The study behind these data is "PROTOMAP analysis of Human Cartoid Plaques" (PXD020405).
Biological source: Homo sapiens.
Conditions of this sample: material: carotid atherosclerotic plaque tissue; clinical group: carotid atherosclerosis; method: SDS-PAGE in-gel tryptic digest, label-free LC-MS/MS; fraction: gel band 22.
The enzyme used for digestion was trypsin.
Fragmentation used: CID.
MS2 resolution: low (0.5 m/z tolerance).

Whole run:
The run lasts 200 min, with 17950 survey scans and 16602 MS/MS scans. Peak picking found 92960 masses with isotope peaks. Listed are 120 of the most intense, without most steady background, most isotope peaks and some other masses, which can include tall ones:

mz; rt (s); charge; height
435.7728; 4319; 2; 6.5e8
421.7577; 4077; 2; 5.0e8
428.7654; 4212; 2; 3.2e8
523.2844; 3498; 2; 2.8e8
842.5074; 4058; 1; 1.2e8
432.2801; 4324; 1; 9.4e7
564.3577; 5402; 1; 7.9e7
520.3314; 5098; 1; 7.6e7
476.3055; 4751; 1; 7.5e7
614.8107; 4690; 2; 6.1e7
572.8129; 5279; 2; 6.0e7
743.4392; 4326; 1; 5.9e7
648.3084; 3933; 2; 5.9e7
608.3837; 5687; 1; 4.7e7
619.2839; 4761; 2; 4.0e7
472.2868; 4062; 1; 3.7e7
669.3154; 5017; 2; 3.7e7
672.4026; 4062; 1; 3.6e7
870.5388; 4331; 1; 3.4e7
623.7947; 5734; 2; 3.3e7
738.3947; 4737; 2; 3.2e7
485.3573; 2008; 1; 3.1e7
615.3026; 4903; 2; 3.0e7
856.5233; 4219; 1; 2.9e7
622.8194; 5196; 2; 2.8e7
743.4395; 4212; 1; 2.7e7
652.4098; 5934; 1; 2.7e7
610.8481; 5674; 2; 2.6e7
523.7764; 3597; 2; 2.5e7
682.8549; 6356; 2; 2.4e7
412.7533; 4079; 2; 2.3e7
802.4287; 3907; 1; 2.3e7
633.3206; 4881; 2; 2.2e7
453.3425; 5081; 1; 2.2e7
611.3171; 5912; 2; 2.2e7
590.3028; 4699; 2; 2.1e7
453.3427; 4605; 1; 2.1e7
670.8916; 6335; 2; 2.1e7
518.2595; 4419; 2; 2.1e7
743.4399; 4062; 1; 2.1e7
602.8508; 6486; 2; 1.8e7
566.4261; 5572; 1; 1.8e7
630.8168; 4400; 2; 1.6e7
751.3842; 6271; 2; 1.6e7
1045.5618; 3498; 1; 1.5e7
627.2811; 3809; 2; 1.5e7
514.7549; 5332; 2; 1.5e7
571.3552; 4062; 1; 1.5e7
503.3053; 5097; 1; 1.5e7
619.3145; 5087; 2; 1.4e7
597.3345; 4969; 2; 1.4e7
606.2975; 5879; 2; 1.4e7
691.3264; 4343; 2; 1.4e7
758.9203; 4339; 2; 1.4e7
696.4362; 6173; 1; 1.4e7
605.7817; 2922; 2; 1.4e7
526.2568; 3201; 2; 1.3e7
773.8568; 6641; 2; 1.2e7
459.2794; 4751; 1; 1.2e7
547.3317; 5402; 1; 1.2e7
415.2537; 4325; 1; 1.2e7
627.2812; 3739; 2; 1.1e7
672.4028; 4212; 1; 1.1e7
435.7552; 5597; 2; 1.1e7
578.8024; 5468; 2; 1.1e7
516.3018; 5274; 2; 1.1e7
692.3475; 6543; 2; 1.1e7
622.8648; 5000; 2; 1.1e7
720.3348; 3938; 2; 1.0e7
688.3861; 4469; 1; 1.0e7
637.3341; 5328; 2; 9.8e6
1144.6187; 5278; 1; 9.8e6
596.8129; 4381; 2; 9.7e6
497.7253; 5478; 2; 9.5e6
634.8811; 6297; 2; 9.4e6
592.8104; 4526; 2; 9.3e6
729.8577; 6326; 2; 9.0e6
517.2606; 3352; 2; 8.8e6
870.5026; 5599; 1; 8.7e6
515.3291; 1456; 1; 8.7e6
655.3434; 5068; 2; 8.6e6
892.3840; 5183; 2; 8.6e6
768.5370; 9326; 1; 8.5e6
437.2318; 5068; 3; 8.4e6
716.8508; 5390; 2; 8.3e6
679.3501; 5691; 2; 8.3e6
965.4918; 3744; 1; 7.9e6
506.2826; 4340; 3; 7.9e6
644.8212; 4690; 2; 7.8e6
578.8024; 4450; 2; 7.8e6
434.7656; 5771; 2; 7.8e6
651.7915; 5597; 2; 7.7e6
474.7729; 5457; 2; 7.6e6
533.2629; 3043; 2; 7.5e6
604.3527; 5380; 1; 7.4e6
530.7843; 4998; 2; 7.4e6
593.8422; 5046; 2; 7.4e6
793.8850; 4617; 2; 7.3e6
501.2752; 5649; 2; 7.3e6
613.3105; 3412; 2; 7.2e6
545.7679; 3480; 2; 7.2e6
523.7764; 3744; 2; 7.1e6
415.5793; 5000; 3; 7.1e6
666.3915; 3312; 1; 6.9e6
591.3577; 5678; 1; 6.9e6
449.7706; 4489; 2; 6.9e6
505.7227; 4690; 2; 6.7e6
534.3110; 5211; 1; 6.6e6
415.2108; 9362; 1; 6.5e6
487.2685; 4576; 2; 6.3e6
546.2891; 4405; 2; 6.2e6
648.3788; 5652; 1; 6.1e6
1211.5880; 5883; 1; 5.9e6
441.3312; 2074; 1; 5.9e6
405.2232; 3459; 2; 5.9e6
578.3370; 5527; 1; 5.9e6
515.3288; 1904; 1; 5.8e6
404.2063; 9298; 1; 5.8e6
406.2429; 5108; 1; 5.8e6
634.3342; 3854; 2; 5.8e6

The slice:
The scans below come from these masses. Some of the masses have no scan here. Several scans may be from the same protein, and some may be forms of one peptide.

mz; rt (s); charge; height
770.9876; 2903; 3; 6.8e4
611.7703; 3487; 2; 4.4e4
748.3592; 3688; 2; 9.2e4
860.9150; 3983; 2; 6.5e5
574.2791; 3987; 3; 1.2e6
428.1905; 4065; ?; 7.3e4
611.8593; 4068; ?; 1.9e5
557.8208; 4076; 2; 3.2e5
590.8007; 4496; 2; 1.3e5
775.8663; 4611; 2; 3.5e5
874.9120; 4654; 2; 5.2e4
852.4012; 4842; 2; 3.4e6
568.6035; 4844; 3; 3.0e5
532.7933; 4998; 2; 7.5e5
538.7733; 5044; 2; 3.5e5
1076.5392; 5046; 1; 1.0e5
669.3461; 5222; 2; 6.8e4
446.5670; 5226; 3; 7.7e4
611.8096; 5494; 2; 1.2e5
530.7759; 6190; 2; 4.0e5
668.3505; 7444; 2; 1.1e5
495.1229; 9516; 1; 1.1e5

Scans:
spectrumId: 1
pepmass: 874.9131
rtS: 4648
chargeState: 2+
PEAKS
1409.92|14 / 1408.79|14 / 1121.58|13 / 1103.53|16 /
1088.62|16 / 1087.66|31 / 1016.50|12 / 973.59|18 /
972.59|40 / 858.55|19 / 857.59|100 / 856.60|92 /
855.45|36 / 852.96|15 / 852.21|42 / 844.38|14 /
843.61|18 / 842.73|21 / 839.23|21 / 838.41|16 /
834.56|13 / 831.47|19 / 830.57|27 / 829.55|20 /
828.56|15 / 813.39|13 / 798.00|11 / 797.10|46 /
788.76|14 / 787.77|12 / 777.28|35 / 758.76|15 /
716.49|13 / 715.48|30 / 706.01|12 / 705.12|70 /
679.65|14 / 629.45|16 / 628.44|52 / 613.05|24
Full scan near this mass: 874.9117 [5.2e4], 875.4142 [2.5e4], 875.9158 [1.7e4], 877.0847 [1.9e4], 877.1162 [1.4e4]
Putative peptide: (fo)-QPSPSHDGSLSPLQDR, fairly high
Annotated peaks: 613.05: y11(2+), 628.44: y5, 629.45: y5+i, 705.12: y13(2+), 715.48: y6, 716.49: y6+i, 777.28: b7, 797.10: y15(2+), 828.56: y7, 834.56: b8, 972.59: y9, 973.59: y9+i, 1016.50: b10-H2O, 1087.66: y10, 1088.62: y10+i, 1103.53: b11-H2O, 1121.58: b11, 1408.79: y13, 1409.92: y13+i

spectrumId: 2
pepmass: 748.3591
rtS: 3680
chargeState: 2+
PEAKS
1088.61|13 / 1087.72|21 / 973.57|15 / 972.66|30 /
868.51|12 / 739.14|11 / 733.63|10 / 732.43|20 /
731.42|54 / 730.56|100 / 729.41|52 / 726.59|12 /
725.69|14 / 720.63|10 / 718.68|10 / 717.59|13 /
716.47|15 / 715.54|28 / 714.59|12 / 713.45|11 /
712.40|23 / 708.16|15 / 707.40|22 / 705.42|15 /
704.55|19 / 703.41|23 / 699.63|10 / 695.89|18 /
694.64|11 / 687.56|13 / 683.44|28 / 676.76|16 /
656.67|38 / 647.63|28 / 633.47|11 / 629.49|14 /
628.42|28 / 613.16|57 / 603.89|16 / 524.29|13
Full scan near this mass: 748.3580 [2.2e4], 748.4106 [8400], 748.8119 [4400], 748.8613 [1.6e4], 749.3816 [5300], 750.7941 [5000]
Relative to scan 1, the neutral mass is about 253.11 Da lighter. Recurring here: scan 1's y5, y6, y9, y10 and y11(2+). Shifted by that mass: that scan's b7 to 524.29 (b5 here), b11 to 868.51 (b9 here).
Putative peptide: SPSHDGSLSPLQDR, high
Annotated peaks: 524.29: b5, 613.16: y11(2+), 628.42: y5, 629.49: y5+i, 656.67: y12(2+), 715.54: y6, 716.47: y6+i, 868.51: b9, 972.66: y9, 973.57: y9+i, 1087.72: y10, 1088.61: y10+i

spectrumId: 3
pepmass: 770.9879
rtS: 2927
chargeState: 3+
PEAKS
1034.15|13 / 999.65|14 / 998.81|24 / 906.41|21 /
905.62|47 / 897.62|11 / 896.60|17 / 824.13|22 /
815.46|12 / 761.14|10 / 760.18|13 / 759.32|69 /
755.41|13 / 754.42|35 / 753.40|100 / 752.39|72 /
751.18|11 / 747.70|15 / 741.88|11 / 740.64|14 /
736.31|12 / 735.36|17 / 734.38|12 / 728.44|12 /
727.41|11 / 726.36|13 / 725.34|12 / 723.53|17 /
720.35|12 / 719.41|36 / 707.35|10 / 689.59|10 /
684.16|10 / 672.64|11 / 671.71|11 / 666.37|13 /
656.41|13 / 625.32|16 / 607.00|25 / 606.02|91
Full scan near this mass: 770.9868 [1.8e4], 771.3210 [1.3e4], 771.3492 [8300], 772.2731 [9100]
Putative peptide: EDAGEYE(me)C(cam)HASNSQGQASASAK, very low
Annotated peaks: 689.59: b12(2+) or y20(3+), 719.41: y8, 720.35: y8+i, 752.39: y15(2+), 824.13: y16(2+), 905.62: y17(2+), 1034.15: y20(2+)

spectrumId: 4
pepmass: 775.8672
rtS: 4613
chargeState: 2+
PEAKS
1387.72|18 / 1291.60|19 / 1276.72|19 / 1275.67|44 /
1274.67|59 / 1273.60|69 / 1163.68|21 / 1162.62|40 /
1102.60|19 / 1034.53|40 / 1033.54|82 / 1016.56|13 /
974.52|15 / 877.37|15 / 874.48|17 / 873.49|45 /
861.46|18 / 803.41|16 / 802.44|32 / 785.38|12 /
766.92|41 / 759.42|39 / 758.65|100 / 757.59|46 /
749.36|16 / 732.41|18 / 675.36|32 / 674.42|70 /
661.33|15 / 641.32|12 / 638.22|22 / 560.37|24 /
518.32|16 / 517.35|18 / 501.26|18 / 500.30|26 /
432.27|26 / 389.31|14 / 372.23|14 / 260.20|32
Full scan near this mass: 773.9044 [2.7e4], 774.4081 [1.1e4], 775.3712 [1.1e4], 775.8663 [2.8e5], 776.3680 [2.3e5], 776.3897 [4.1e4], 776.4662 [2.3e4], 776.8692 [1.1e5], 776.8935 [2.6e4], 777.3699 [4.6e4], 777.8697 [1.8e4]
Putative peptide: QFLEC(cam)AQNQGDIK, high
Annotated peaks: 260.20: y2, 372.23: b3-NH3, 389.31: b3, 432.27: y4, 500.30: b4-H2O, 517.35: y9(2+), 518.32: b4, 560.37: y5, 638.22: y11(2+), 661.33: b5-NH3, 674.42: y6, 675.36: y6+i, 732.41: b6-NH3, 749.36: b6, 766.92: prec-H2O(2+), 785.38: y7-NH3, 802.44: y7, 803.41: y7+i, 873.49: y8, 874.48: y8+i, 877.37: b7, 974.52: b8-NH3, 1016.56: y9-NH3, 1033.54: y9, 1034.53: y9+i, 1102.60: b9-NH3, 1162.62: y10, 1163.68: y10+i, 1273.60: b11-H2O, 1274.67: b11-H2O+i, 1275.67: y11, 1276.72: y11+i, 1291.60: b11, 1387.72: b12-NH3

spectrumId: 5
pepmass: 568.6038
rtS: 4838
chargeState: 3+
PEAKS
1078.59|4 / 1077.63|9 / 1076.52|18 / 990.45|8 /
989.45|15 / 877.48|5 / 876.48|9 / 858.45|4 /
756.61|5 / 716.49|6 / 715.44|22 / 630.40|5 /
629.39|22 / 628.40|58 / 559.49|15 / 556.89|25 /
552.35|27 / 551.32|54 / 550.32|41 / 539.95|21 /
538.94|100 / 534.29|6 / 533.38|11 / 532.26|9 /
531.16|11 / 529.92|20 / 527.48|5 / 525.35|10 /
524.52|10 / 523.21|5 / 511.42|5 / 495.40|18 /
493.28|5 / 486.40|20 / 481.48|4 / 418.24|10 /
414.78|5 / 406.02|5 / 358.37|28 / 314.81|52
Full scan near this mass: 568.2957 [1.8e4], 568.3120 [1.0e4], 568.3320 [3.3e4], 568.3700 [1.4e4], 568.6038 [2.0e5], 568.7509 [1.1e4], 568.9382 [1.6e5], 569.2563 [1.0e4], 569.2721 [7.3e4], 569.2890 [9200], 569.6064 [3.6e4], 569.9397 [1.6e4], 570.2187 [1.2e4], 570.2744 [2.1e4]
Relative to scan 1, the neutral mass is about 45.02 Da lighter. The peaks in common include scan 1's y5 and y6. Shifted by that mass: that scan's b11 to 1076.52.
Putative peptide: (pyro)-QPSPSHDGSLSPLQDR, fairly high
Annotated peaks: 314.81: y5(2+), 358.37: y6(2+), 414.78: y7(2+), 418.24: y3, 486.40: b10-H2O(2+), 495.40: b10(2+), 529.92: b11-H2O(2+), 538.94: b11(2+), 628.40: y5, 629.39: y5+i, 715.44: y6, 716.49: y6+i, 756.61: b15-H2O(2+), 858.45: b9-H2O, 876.48: b9, 877.48: b9+i, 989.45: b10, 990.45: b10+i, 1076.52: b11, 1077.63: b11+i

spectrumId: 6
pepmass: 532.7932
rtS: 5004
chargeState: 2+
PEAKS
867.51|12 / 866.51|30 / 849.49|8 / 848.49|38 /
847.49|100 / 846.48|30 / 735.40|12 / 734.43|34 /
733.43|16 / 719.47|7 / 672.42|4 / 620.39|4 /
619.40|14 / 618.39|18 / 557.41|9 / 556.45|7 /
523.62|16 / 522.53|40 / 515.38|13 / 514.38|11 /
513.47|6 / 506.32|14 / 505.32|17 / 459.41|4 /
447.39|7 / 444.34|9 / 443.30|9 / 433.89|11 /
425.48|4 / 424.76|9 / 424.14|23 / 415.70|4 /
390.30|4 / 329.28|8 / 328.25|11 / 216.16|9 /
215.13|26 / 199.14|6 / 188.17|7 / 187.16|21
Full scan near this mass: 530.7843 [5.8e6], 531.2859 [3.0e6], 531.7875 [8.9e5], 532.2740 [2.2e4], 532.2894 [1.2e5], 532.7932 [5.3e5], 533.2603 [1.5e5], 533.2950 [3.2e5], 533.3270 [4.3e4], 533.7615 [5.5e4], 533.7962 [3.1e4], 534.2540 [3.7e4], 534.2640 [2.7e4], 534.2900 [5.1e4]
Putative peptide: VVFTPSIC(pam)K, medium
Annotated peaks: 199.14: b2, 328.25: b3-H2O, 433.89: y7(2+), 447.39: b4, 618.39: y5, 719.47: y6, 866.51: y7, 867.51: y7+i

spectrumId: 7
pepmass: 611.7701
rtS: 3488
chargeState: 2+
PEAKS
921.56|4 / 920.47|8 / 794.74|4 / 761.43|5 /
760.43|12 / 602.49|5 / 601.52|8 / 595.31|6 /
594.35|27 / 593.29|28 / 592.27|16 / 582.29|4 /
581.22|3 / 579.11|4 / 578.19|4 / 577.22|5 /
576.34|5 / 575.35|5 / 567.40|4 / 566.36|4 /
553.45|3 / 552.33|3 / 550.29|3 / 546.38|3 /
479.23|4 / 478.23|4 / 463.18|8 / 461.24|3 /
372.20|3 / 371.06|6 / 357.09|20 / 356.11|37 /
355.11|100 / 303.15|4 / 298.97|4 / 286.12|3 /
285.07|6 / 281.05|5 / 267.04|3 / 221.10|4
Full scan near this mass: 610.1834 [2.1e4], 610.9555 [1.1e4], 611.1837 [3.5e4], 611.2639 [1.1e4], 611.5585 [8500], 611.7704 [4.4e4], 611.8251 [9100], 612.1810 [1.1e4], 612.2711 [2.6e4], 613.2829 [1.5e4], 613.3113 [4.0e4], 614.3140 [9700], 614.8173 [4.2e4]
Putative peptide: C(pam)QC(cam)PPNFTGK, low
Annotated peaks: 285.07: b2-H2O, 303.15: b2, 463.18: b3, 566.36: y5, 760.43: y7, 761.43: y7+i, 920.47: y8, 921.56: y8+i

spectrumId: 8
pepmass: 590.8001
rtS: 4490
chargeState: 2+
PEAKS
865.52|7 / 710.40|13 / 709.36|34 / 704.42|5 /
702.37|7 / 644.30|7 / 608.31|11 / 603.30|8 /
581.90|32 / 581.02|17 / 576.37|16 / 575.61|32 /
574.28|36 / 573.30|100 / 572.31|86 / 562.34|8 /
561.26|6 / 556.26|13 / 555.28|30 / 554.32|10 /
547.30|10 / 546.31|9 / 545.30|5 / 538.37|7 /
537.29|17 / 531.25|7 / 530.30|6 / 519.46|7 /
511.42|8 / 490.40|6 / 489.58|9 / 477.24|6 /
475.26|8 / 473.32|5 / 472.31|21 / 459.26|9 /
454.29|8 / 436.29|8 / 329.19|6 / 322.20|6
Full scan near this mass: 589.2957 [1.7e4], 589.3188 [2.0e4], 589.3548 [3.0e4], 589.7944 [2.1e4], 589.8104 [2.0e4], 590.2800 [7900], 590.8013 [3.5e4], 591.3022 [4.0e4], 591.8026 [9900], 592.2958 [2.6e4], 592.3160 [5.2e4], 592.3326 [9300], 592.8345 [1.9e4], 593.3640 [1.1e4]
Putative peptide: AADTLTATNFR, high
Annotated peaks: 322.20: y2, 436.29: y3, 454.29: b5-H2O, 472.31: b5, 473.32: b5+i, 537.29: y4, 538.37: y4+i, 545.30: a6, 546.31: y10-H2O(2+), 555.28: b6-H2O or y10(2+), 573.30: b6, 574.28: b6+i, 581.90: prec-H2O(2+), 608.31: y5, 644.30: b7, 709.36: y6, 710.40: y6+i

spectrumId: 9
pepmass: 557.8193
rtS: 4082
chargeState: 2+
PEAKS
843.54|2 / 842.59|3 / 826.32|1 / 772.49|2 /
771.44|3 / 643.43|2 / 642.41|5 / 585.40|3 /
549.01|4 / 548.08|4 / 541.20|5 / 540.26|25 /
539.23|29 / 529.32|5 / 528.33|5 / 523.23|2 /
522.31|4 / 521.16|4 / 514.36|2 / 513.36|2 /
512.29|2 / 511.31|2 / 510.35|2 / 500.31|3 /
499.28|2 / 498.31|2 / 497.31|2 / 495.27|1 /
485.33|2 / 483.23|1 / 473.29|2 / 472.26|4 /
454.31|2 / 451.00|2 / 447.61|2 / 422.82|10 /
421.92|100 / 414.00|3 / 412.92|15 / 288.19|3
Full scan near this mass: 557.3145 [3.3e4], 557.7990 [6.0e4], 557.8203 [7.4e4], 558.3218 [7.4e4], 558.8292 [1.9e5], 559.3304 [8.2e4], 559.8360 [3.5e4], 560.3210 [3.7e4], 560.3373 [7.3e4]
Putative peptide: RN(deam)AEAVKGLR, fairly high
Annotated peaks: 288.19: y2, 421.92: y8(2+), 472.26: b4, 549.01: prec-H2O(2+), 642.41: b6

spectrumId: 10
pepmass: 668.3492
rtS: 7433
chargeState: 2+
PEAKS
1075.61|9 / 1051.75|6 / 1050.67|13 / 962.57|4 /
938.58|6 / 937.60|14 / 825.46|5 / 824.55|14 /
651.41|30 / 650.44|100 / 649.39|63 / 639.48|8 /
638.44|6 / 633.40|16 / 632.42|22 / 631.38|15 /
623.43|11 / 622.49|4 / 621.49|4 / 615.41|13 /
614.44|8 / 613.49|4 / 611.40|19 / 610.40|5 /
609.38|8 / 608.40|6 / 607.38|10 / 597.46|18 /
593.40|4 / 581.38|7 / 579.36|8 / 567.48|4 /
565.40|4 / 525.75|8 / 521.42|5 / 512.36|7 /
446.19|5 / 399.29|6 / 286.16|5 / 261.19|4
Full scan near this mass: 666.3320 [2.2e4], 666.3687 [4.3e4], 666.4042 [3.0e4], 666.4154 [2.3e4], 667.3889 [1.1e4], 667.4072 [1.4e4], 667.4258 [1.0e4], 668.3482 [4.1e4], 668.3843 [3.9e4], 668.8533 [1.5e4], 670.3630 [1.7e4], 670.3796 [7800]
Putative peptide: DGIILC(pam)EFINK, medium
Annotated peaks: 261.19: y2, 286.16: b3, 399.29: b4, 512.36: b5, 521.42: y4, 525.75: y8(2+), 632.42: y5-H2O, 650.44: y5, 651.41: y5+i, 824.55: y6, 825.46: y6+i, 937.60: y7, 938.58: y7+i, 962.57: b8, 1050.67: y8, 1051.75: y8+i, 1075.61: b9

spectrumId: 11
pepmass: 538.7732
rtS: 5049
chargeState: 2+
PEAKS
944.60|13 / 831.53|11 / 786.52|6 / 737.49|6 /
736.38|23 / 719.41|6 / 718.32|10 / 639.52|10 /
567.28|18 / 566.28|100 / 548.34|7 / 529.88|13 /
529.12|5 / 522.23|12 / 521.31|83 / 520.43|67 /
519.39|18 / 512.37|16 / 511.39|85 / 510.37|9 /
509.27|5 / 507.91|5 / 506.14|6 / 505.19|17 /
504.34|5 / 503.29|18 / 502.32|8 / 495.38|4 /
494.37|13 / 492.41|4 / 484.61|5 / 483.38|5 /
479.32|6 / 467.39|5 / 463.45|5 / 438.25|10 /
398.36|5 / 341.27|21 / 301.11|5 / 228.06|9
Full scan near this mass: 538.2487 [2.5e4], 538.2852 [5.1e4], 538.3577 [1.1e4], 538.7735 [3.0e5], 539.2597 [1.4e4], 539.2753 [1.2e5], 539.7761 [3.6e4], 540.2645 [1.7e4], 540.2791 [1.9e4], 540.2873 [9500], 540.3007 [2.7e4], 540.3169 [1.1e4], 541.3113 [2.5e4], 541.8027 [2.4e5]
Putative peptide: NIIGLQM(ox)GTN, high
Annotated peaks: 228.06: b2, 341.27: b3, 398.36: b4, 438.25: y4, 483.38: a5, 494.37: b5-NH3, 495.38: b5-NH3+i, 511.39: b5, 512.37: b5+i, 529.88: prec-H2O(2+), 548.34: y5-H2O, 566.28: y5, 567.28: y5+i, 639.52: b6, 718.32: y7-H2O, 736.38: y7, 737.49: y7+i, 786.52: b7, 831.53: y8-H2O, 944.60: b9

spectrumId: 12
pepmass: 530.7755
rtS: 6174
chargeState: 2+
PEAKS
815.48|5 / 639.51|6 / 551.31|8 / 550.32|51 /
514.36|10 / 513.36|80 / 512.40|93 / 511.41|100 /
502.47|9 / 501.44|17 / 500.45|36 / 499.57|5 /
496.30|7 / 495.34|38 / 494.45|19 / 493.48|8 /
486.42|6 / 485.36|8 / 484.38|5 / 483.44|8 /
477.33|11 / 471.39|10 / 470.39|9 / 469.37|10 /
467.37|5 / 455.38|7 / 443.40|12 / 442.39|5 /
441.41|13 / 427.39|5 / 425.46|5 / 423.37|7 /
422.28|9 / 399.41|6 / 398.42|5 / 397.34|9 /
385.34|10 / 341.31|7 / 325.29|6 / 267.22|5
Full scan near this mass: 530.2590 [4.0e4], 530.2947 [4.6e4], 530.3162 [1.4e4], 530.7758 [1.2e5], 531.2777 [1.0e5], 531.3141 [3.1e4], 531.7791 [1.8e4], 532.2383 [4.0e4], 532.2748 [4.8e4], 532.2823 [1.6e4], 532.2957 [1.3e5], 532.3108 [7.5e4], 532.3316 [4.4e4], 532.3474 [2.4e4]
Putative peptide: NIIGLQMGTN, very low
Annotated peaks: 341.31: b3, 422.28: y4, 483.44: a5, 493.48: b5-H2O, 494.45: b5-NH3, 511.41: b5, 550.32: y5, 551.31: y5+i, 639.51: b6, 815.48: y8-H2O

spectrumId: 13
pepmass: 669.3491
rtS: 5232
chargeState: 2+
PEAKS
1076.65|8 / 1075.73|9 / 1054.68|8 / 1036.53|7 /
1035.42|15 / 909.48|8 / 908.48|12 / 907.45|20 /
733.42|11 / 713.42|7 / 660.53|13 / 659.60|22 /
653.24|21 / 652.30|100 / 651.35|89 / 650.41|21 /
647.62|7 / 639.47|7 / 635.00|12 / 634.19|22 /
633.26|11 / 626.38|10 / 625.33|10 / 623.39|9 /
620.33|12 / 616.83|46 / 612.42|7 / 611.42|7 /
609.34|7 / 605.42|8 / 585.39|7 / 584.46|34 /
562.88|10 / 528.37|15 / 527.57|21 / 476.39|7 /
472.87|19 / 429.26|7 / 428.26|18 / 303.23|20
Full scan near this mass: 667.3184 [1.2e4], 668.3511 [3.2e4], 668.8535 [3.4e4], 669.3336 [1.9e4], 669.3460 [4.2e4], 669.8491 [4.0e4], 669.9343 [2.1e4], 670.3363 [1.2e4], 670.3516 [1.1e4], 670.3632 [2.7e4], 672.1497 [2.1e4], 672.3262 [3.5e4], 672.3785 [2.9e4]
Putative peptide: AVLFC(pam)LSDDKR, fairly high
Annotated peaks: 303.23: y2, 584.46: y9(2+), 605.42: b5, 620.33: y5, 634.19: y10(2+), 733.42: y6, 907.45: y7, 908.48: y7+i, 1035.42: b9

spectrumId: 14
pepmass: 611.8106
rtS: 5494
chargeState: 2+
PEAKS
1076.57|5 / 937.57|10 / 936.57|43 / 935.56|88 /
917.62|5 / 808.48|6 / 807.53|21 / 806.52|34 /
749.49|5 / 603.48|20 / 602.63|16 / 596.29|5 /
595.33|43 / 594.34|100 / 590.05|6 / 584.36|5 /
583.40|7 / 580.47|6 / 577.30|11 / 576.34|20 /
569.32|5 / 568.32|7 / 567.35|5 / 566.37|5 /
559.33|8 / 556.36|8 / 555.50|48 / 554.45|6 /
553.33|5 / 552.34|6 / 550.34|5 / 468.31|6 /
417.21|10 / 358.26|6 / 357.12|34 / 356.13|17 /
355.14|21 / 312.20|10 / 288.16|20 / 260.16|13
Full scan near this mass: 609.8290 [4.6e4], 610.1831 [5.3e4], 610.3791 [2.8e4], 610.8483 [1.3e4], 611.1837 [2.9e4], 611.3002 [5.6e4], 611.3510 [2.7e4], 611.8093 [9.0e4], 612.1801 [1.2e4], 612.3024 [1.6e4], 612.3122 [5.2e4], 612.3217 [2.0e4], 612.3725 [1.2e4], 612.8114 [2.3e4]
Putative peptide: LC(pam)EGFNEVLK, fairly high
Annotated peaks: 260.16: a2 or y2, 288.16: b2, 417.21: b3, 468.31: y8(2+), 555.50: y9(2+), 749.49: y6, 806.52: y7, 807.53: y7+i, 917.62: y8-H2O, 935.56: y8, 936.57: y8+i, 1076.57: b9

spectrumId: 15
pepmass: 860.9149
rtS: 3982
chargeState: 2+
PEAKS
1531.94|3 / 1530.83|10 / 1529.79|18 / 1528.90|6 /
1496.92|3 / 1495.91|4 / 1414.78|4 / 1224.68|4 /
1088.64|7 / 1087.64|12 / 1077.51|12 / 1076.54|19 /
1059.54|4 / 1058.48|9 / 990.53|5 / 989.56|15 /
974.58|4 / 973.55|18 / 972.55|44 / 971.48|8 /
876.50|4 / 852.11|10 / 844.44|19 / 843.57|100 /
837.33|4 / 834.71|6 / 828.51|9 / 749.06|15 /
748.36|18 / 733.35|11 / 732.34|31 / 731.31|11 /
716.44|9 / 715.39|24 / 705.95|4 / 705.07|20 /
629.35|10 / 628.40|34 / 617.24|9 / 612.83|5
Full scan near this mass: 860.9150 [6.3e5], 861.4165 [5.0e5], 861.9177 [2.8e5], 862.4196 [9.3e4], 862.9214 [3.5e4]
Compared with scan 1, the neutral mass is about 28.00 Da lighter. Recurring here: scan 1's y5, y6, y7, y9, y10, y11(2+) and y13(2+).
Putative peptide: QPSPSHDGSLSPLQDR, high
Annotated peaks: 612.83: y11(2+), 617.24: b6-NH3, 628.40: y5, 629.35: y5+i, 705.07: y13(2+), 715.39: y6, 716.44: y6+i, 731.31: b7-H2O, 732.34: b7-NH3, 733.35: b7-NH3+i, 748.36: y14(2+), 828.51: y7, 852.11: prec-H2O(2+), 876.50: b9-NH3, 972.55: y9, 973.55: y9+i, 989.56: b10-NH3, 990.53: b10-NH3+i, 1076.54: b11-NH3, 1077.51: b11-NH3+i, 1087.64: y10, 1088.64: y10+i, 1224.68: y11, 1414.78: b14-NH3, 1495.91: y14, 1496.92: y14+i, 1529.79: b15-NH3, 1530.83: b15-NH3+i

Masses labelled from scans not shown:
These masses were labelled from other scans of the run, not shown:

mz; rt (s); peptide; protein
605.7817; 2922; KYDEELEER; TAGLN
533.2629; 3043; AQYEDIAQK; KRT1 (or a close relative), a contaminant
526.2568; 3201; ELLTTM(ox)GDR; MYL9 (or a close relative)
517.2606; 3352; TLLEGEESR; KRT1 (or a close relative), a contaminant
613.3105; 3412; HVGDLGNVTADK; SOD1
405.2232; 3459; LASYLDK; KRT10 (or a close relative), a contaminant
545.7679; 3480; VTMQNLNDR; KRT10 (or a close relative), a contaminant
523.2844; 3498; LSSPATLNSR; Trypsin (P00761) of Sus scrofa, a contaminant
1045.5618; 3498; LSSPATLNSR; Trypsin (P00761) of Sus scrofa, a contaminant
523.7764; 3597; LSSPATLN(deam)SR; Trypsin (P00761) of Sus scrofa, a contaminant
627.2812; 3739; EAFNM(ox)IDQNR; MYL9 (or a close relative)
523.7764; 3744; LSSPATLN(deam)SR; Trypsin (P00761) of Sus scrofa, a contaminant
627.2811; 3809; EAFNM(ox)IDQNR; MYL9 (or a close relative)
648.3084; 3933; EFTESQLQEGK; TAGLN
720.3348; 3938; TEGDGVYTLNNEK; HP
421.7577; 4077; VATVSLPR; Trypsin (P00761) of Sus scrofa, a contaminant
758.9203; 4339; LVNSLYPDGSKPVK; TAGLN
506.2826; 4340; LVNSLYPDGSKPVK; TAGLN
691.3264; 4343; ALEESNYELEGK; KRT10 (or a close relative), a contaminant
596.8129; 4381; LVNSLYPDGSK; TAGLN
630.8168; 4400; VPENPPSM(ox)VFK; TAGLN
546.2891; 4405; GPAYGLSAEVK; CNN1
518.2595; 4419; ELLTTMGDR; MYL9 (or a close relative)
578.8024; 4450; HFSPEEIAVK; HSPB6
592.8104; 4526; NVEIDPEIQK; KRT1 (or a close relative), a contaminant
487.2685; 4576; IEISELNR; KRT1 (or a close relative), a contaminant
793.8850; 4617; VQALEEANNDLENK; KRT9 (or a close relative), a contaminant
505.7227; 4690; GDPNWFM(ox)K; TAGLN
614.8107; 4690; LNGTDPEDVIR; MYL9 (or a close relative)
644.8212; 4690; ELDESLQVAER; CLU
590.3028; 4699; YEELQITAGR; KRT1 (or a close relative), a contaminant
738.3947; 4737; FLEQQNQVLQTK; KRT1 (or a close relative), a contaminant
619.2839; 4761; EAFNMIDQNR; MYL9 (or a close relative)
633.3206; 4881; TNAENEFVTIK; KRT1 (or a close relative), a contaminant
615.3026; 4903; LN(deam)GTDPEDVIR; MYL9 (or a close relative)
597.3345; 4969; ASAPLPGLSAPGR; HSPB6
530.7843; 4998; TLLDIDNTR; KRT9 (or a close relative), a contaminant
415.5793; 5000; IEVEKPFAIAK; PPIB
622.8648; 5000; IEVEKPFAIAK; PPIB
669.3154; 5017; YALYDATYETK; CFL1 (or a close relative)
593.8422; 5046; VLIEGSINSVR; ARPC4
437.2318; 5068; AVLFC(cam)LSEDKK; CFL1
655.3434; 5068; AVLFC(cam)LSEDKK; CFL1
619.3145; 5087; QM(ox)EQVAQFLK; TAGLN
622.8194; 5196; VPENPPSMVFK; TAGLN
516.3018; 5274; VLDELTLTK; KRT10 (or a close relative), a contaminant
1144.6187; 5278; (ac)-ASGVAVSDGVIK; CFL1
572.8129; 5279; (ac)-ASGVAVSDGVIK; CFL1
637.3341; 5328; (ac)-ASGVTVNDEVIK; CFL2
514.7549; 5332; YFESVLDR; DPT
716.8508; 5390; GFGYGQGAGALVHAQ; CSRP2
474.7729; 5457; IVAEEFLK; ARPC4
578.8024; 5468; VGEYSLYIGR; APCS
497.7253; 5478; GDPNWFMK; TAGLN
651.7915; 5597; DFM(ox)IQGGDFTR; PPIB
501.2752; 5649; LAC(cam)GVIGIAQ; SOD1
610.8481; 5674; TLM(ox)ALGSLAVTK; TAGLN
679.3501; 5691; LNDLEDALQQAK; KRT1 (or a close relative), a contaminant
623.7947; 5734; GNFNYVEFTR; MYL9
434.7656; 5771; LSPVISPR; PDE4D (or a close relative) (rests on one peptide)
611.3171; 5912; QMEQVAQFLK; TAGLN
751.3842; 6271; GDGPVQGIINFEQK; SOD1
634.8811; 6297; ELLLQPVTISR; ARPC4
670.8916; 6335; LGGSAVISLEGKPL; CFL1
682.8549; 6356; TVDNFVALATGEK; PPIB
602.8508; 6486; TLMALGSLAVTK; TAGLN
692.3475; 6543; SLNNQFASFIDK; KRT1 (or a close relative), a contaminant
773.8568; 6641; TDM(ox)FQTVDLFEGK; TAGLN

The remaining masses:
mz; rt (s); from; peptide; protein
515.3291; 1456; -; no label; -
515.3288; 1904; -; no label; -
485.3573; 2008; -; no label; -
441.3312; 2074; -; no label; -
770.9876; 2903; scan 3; EDAGEYE(me)C(cam)HASNSQGQASASAK (only a guess); IGFBP7, if the peptide is right
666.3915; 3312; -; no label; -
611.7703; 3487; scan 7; C(pam)QC(cam)PPNFTGK (only a guess); LTBP1, if the peptide is right
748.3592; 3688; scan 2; SPSHDGSLSPLQDR; PPP1R14A
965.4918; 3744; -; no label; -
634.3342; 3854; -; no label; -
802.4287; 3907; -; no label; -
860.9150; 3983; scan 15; QPSPSHDGSLSPLQDR; PPP1R14A
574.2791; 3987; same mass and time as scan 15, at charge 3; QPSPSHDGSLSPLQDR; PPP1R14A
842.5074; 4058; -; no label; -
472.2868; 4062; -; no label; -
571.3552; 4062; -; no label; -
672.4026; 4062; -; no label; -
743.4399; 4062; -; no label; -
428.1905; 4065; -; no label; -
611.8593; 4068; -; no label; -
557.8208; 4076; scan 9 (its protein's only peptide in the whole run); RN(deam)AEAVKGLR; MYH2 (or a close relative) (rests on one peptide)
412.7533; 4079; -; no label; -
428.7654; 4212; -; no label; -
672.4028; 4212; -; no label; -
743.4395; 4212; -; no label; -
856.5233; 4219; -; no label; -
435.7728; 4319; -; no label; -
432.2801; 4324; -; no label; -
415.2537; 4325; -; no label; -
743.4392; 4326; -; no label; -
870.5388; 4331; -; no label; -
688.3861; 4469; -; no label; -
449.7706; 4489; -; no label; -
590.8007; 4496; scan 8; AADTLTATNFR; LTBP1
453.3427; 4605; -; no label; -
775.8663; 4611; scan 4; QFLEC(cam)AQNQGDIK; CHCHD2 (or a close relative)
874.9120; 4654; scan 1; (fo)-QPSPSHDGSLSPLQDR; PPP1R14A
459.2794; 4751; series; probably an ethoxylated polymer, in a series 44.026 Da apart in neutral mass; -
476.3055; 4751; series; probably an ethoxylated polymer, in a series 44.026 Da apart in neutral mass; -
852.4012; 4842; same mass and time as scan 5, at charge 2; (pyro)-QPSPSHDGSLSPLQDR; PPP1R14A
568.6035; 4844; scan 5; (pyro)-QPSPSHDGSLSPLQDR; PPP1R14A
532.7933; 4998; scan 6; VVFTPSIC(pam)K (uncertain); LTBP1, if the peptide is right
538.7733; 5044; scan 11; NIIGLQM(ox)GTN; CNN1
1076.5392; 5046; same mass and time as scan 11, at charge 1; NIIGLQM(ox)GTN; CNN1
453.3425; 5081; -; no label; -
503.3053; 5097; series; probably an ethoxylated polymer, in a series 44.026 Da apart in neutral mass; -
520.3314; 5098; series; probably an ethoxylated polymer, in a series 44.026 Da apart in neutral mass; -
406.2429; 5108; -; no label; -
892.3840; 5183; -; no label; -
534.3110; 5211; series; probably an ethoxylated polymer, in a series 44.026 Da apart in neutral mass; -
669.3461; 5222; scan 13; AVLFC(pam)LSDDKR; CFL2
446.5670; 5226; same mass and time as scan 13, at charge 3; AVLFC(pam)LSDDKR; CFL2
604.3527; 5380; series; probably an ethoxylated polymer, in a series 44.026 Da apart in neutral mass; -
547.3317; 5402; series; probably an ethoxylated polymer, in a series 44.026 Da apart in neutral mass; -
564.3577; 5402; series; probably an ethoxylated polymer, in a series 44.026 Da apart in neutral mass; -
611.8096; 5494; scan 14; LC(pam)EGFNEVLK; CHCHD2
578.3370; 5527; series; probably an ethoxylated polymer, in a series 44.026 Da apart in neutral mass; -
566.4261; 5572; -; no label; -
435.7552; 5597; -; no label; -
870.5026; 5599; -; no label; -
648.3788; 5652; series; probably an ethoxylated polymer, in a series 44.026 Da apart in neutral mass; -
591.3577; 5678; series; probably an ethoxylated polymer, in a series 44.026 Da apart in neutral mass; -
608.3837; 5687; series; probably an ethoxylated polymer, in a series 44.026 Da apart in neutral mass; -
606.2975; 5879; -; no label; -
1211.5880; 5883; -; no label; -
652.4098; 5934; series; probably an ethoxylated polymer, in a series 44.026 Da apart in neutral mass; -
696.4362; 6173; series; probably an ethoxylated polymer, in a series 44.026 Da apart in neutral mass; -
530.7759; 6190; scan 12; NIIGLQMGTN (only a guess); CNN1, if the peptide is right
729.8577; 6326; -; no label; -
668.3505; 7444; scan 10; DGIILC(pam)EFINK (uncertain); CNN1, if the peptide is right
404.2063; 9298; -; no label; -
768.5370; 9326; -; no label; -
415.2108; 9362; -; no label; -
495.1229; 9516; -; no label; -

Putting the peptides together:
- Scans 1, 2, 5 and 15: 2 peptides of Protein phosphatase 1 regulatory subunit 14A (PPP1R14A, Q96A00). These scans cover residues 126-141 of its 147 residues.
- Scans 4 and 14: 2 peptides of Coiled-coil-helix-coiled-coil-helix domain-containing protein 2 (CHCHD2, Q9Y6H1). These scans cover residues 120-142 of its 151 residues. 1 of the peptides could also come from a close relative.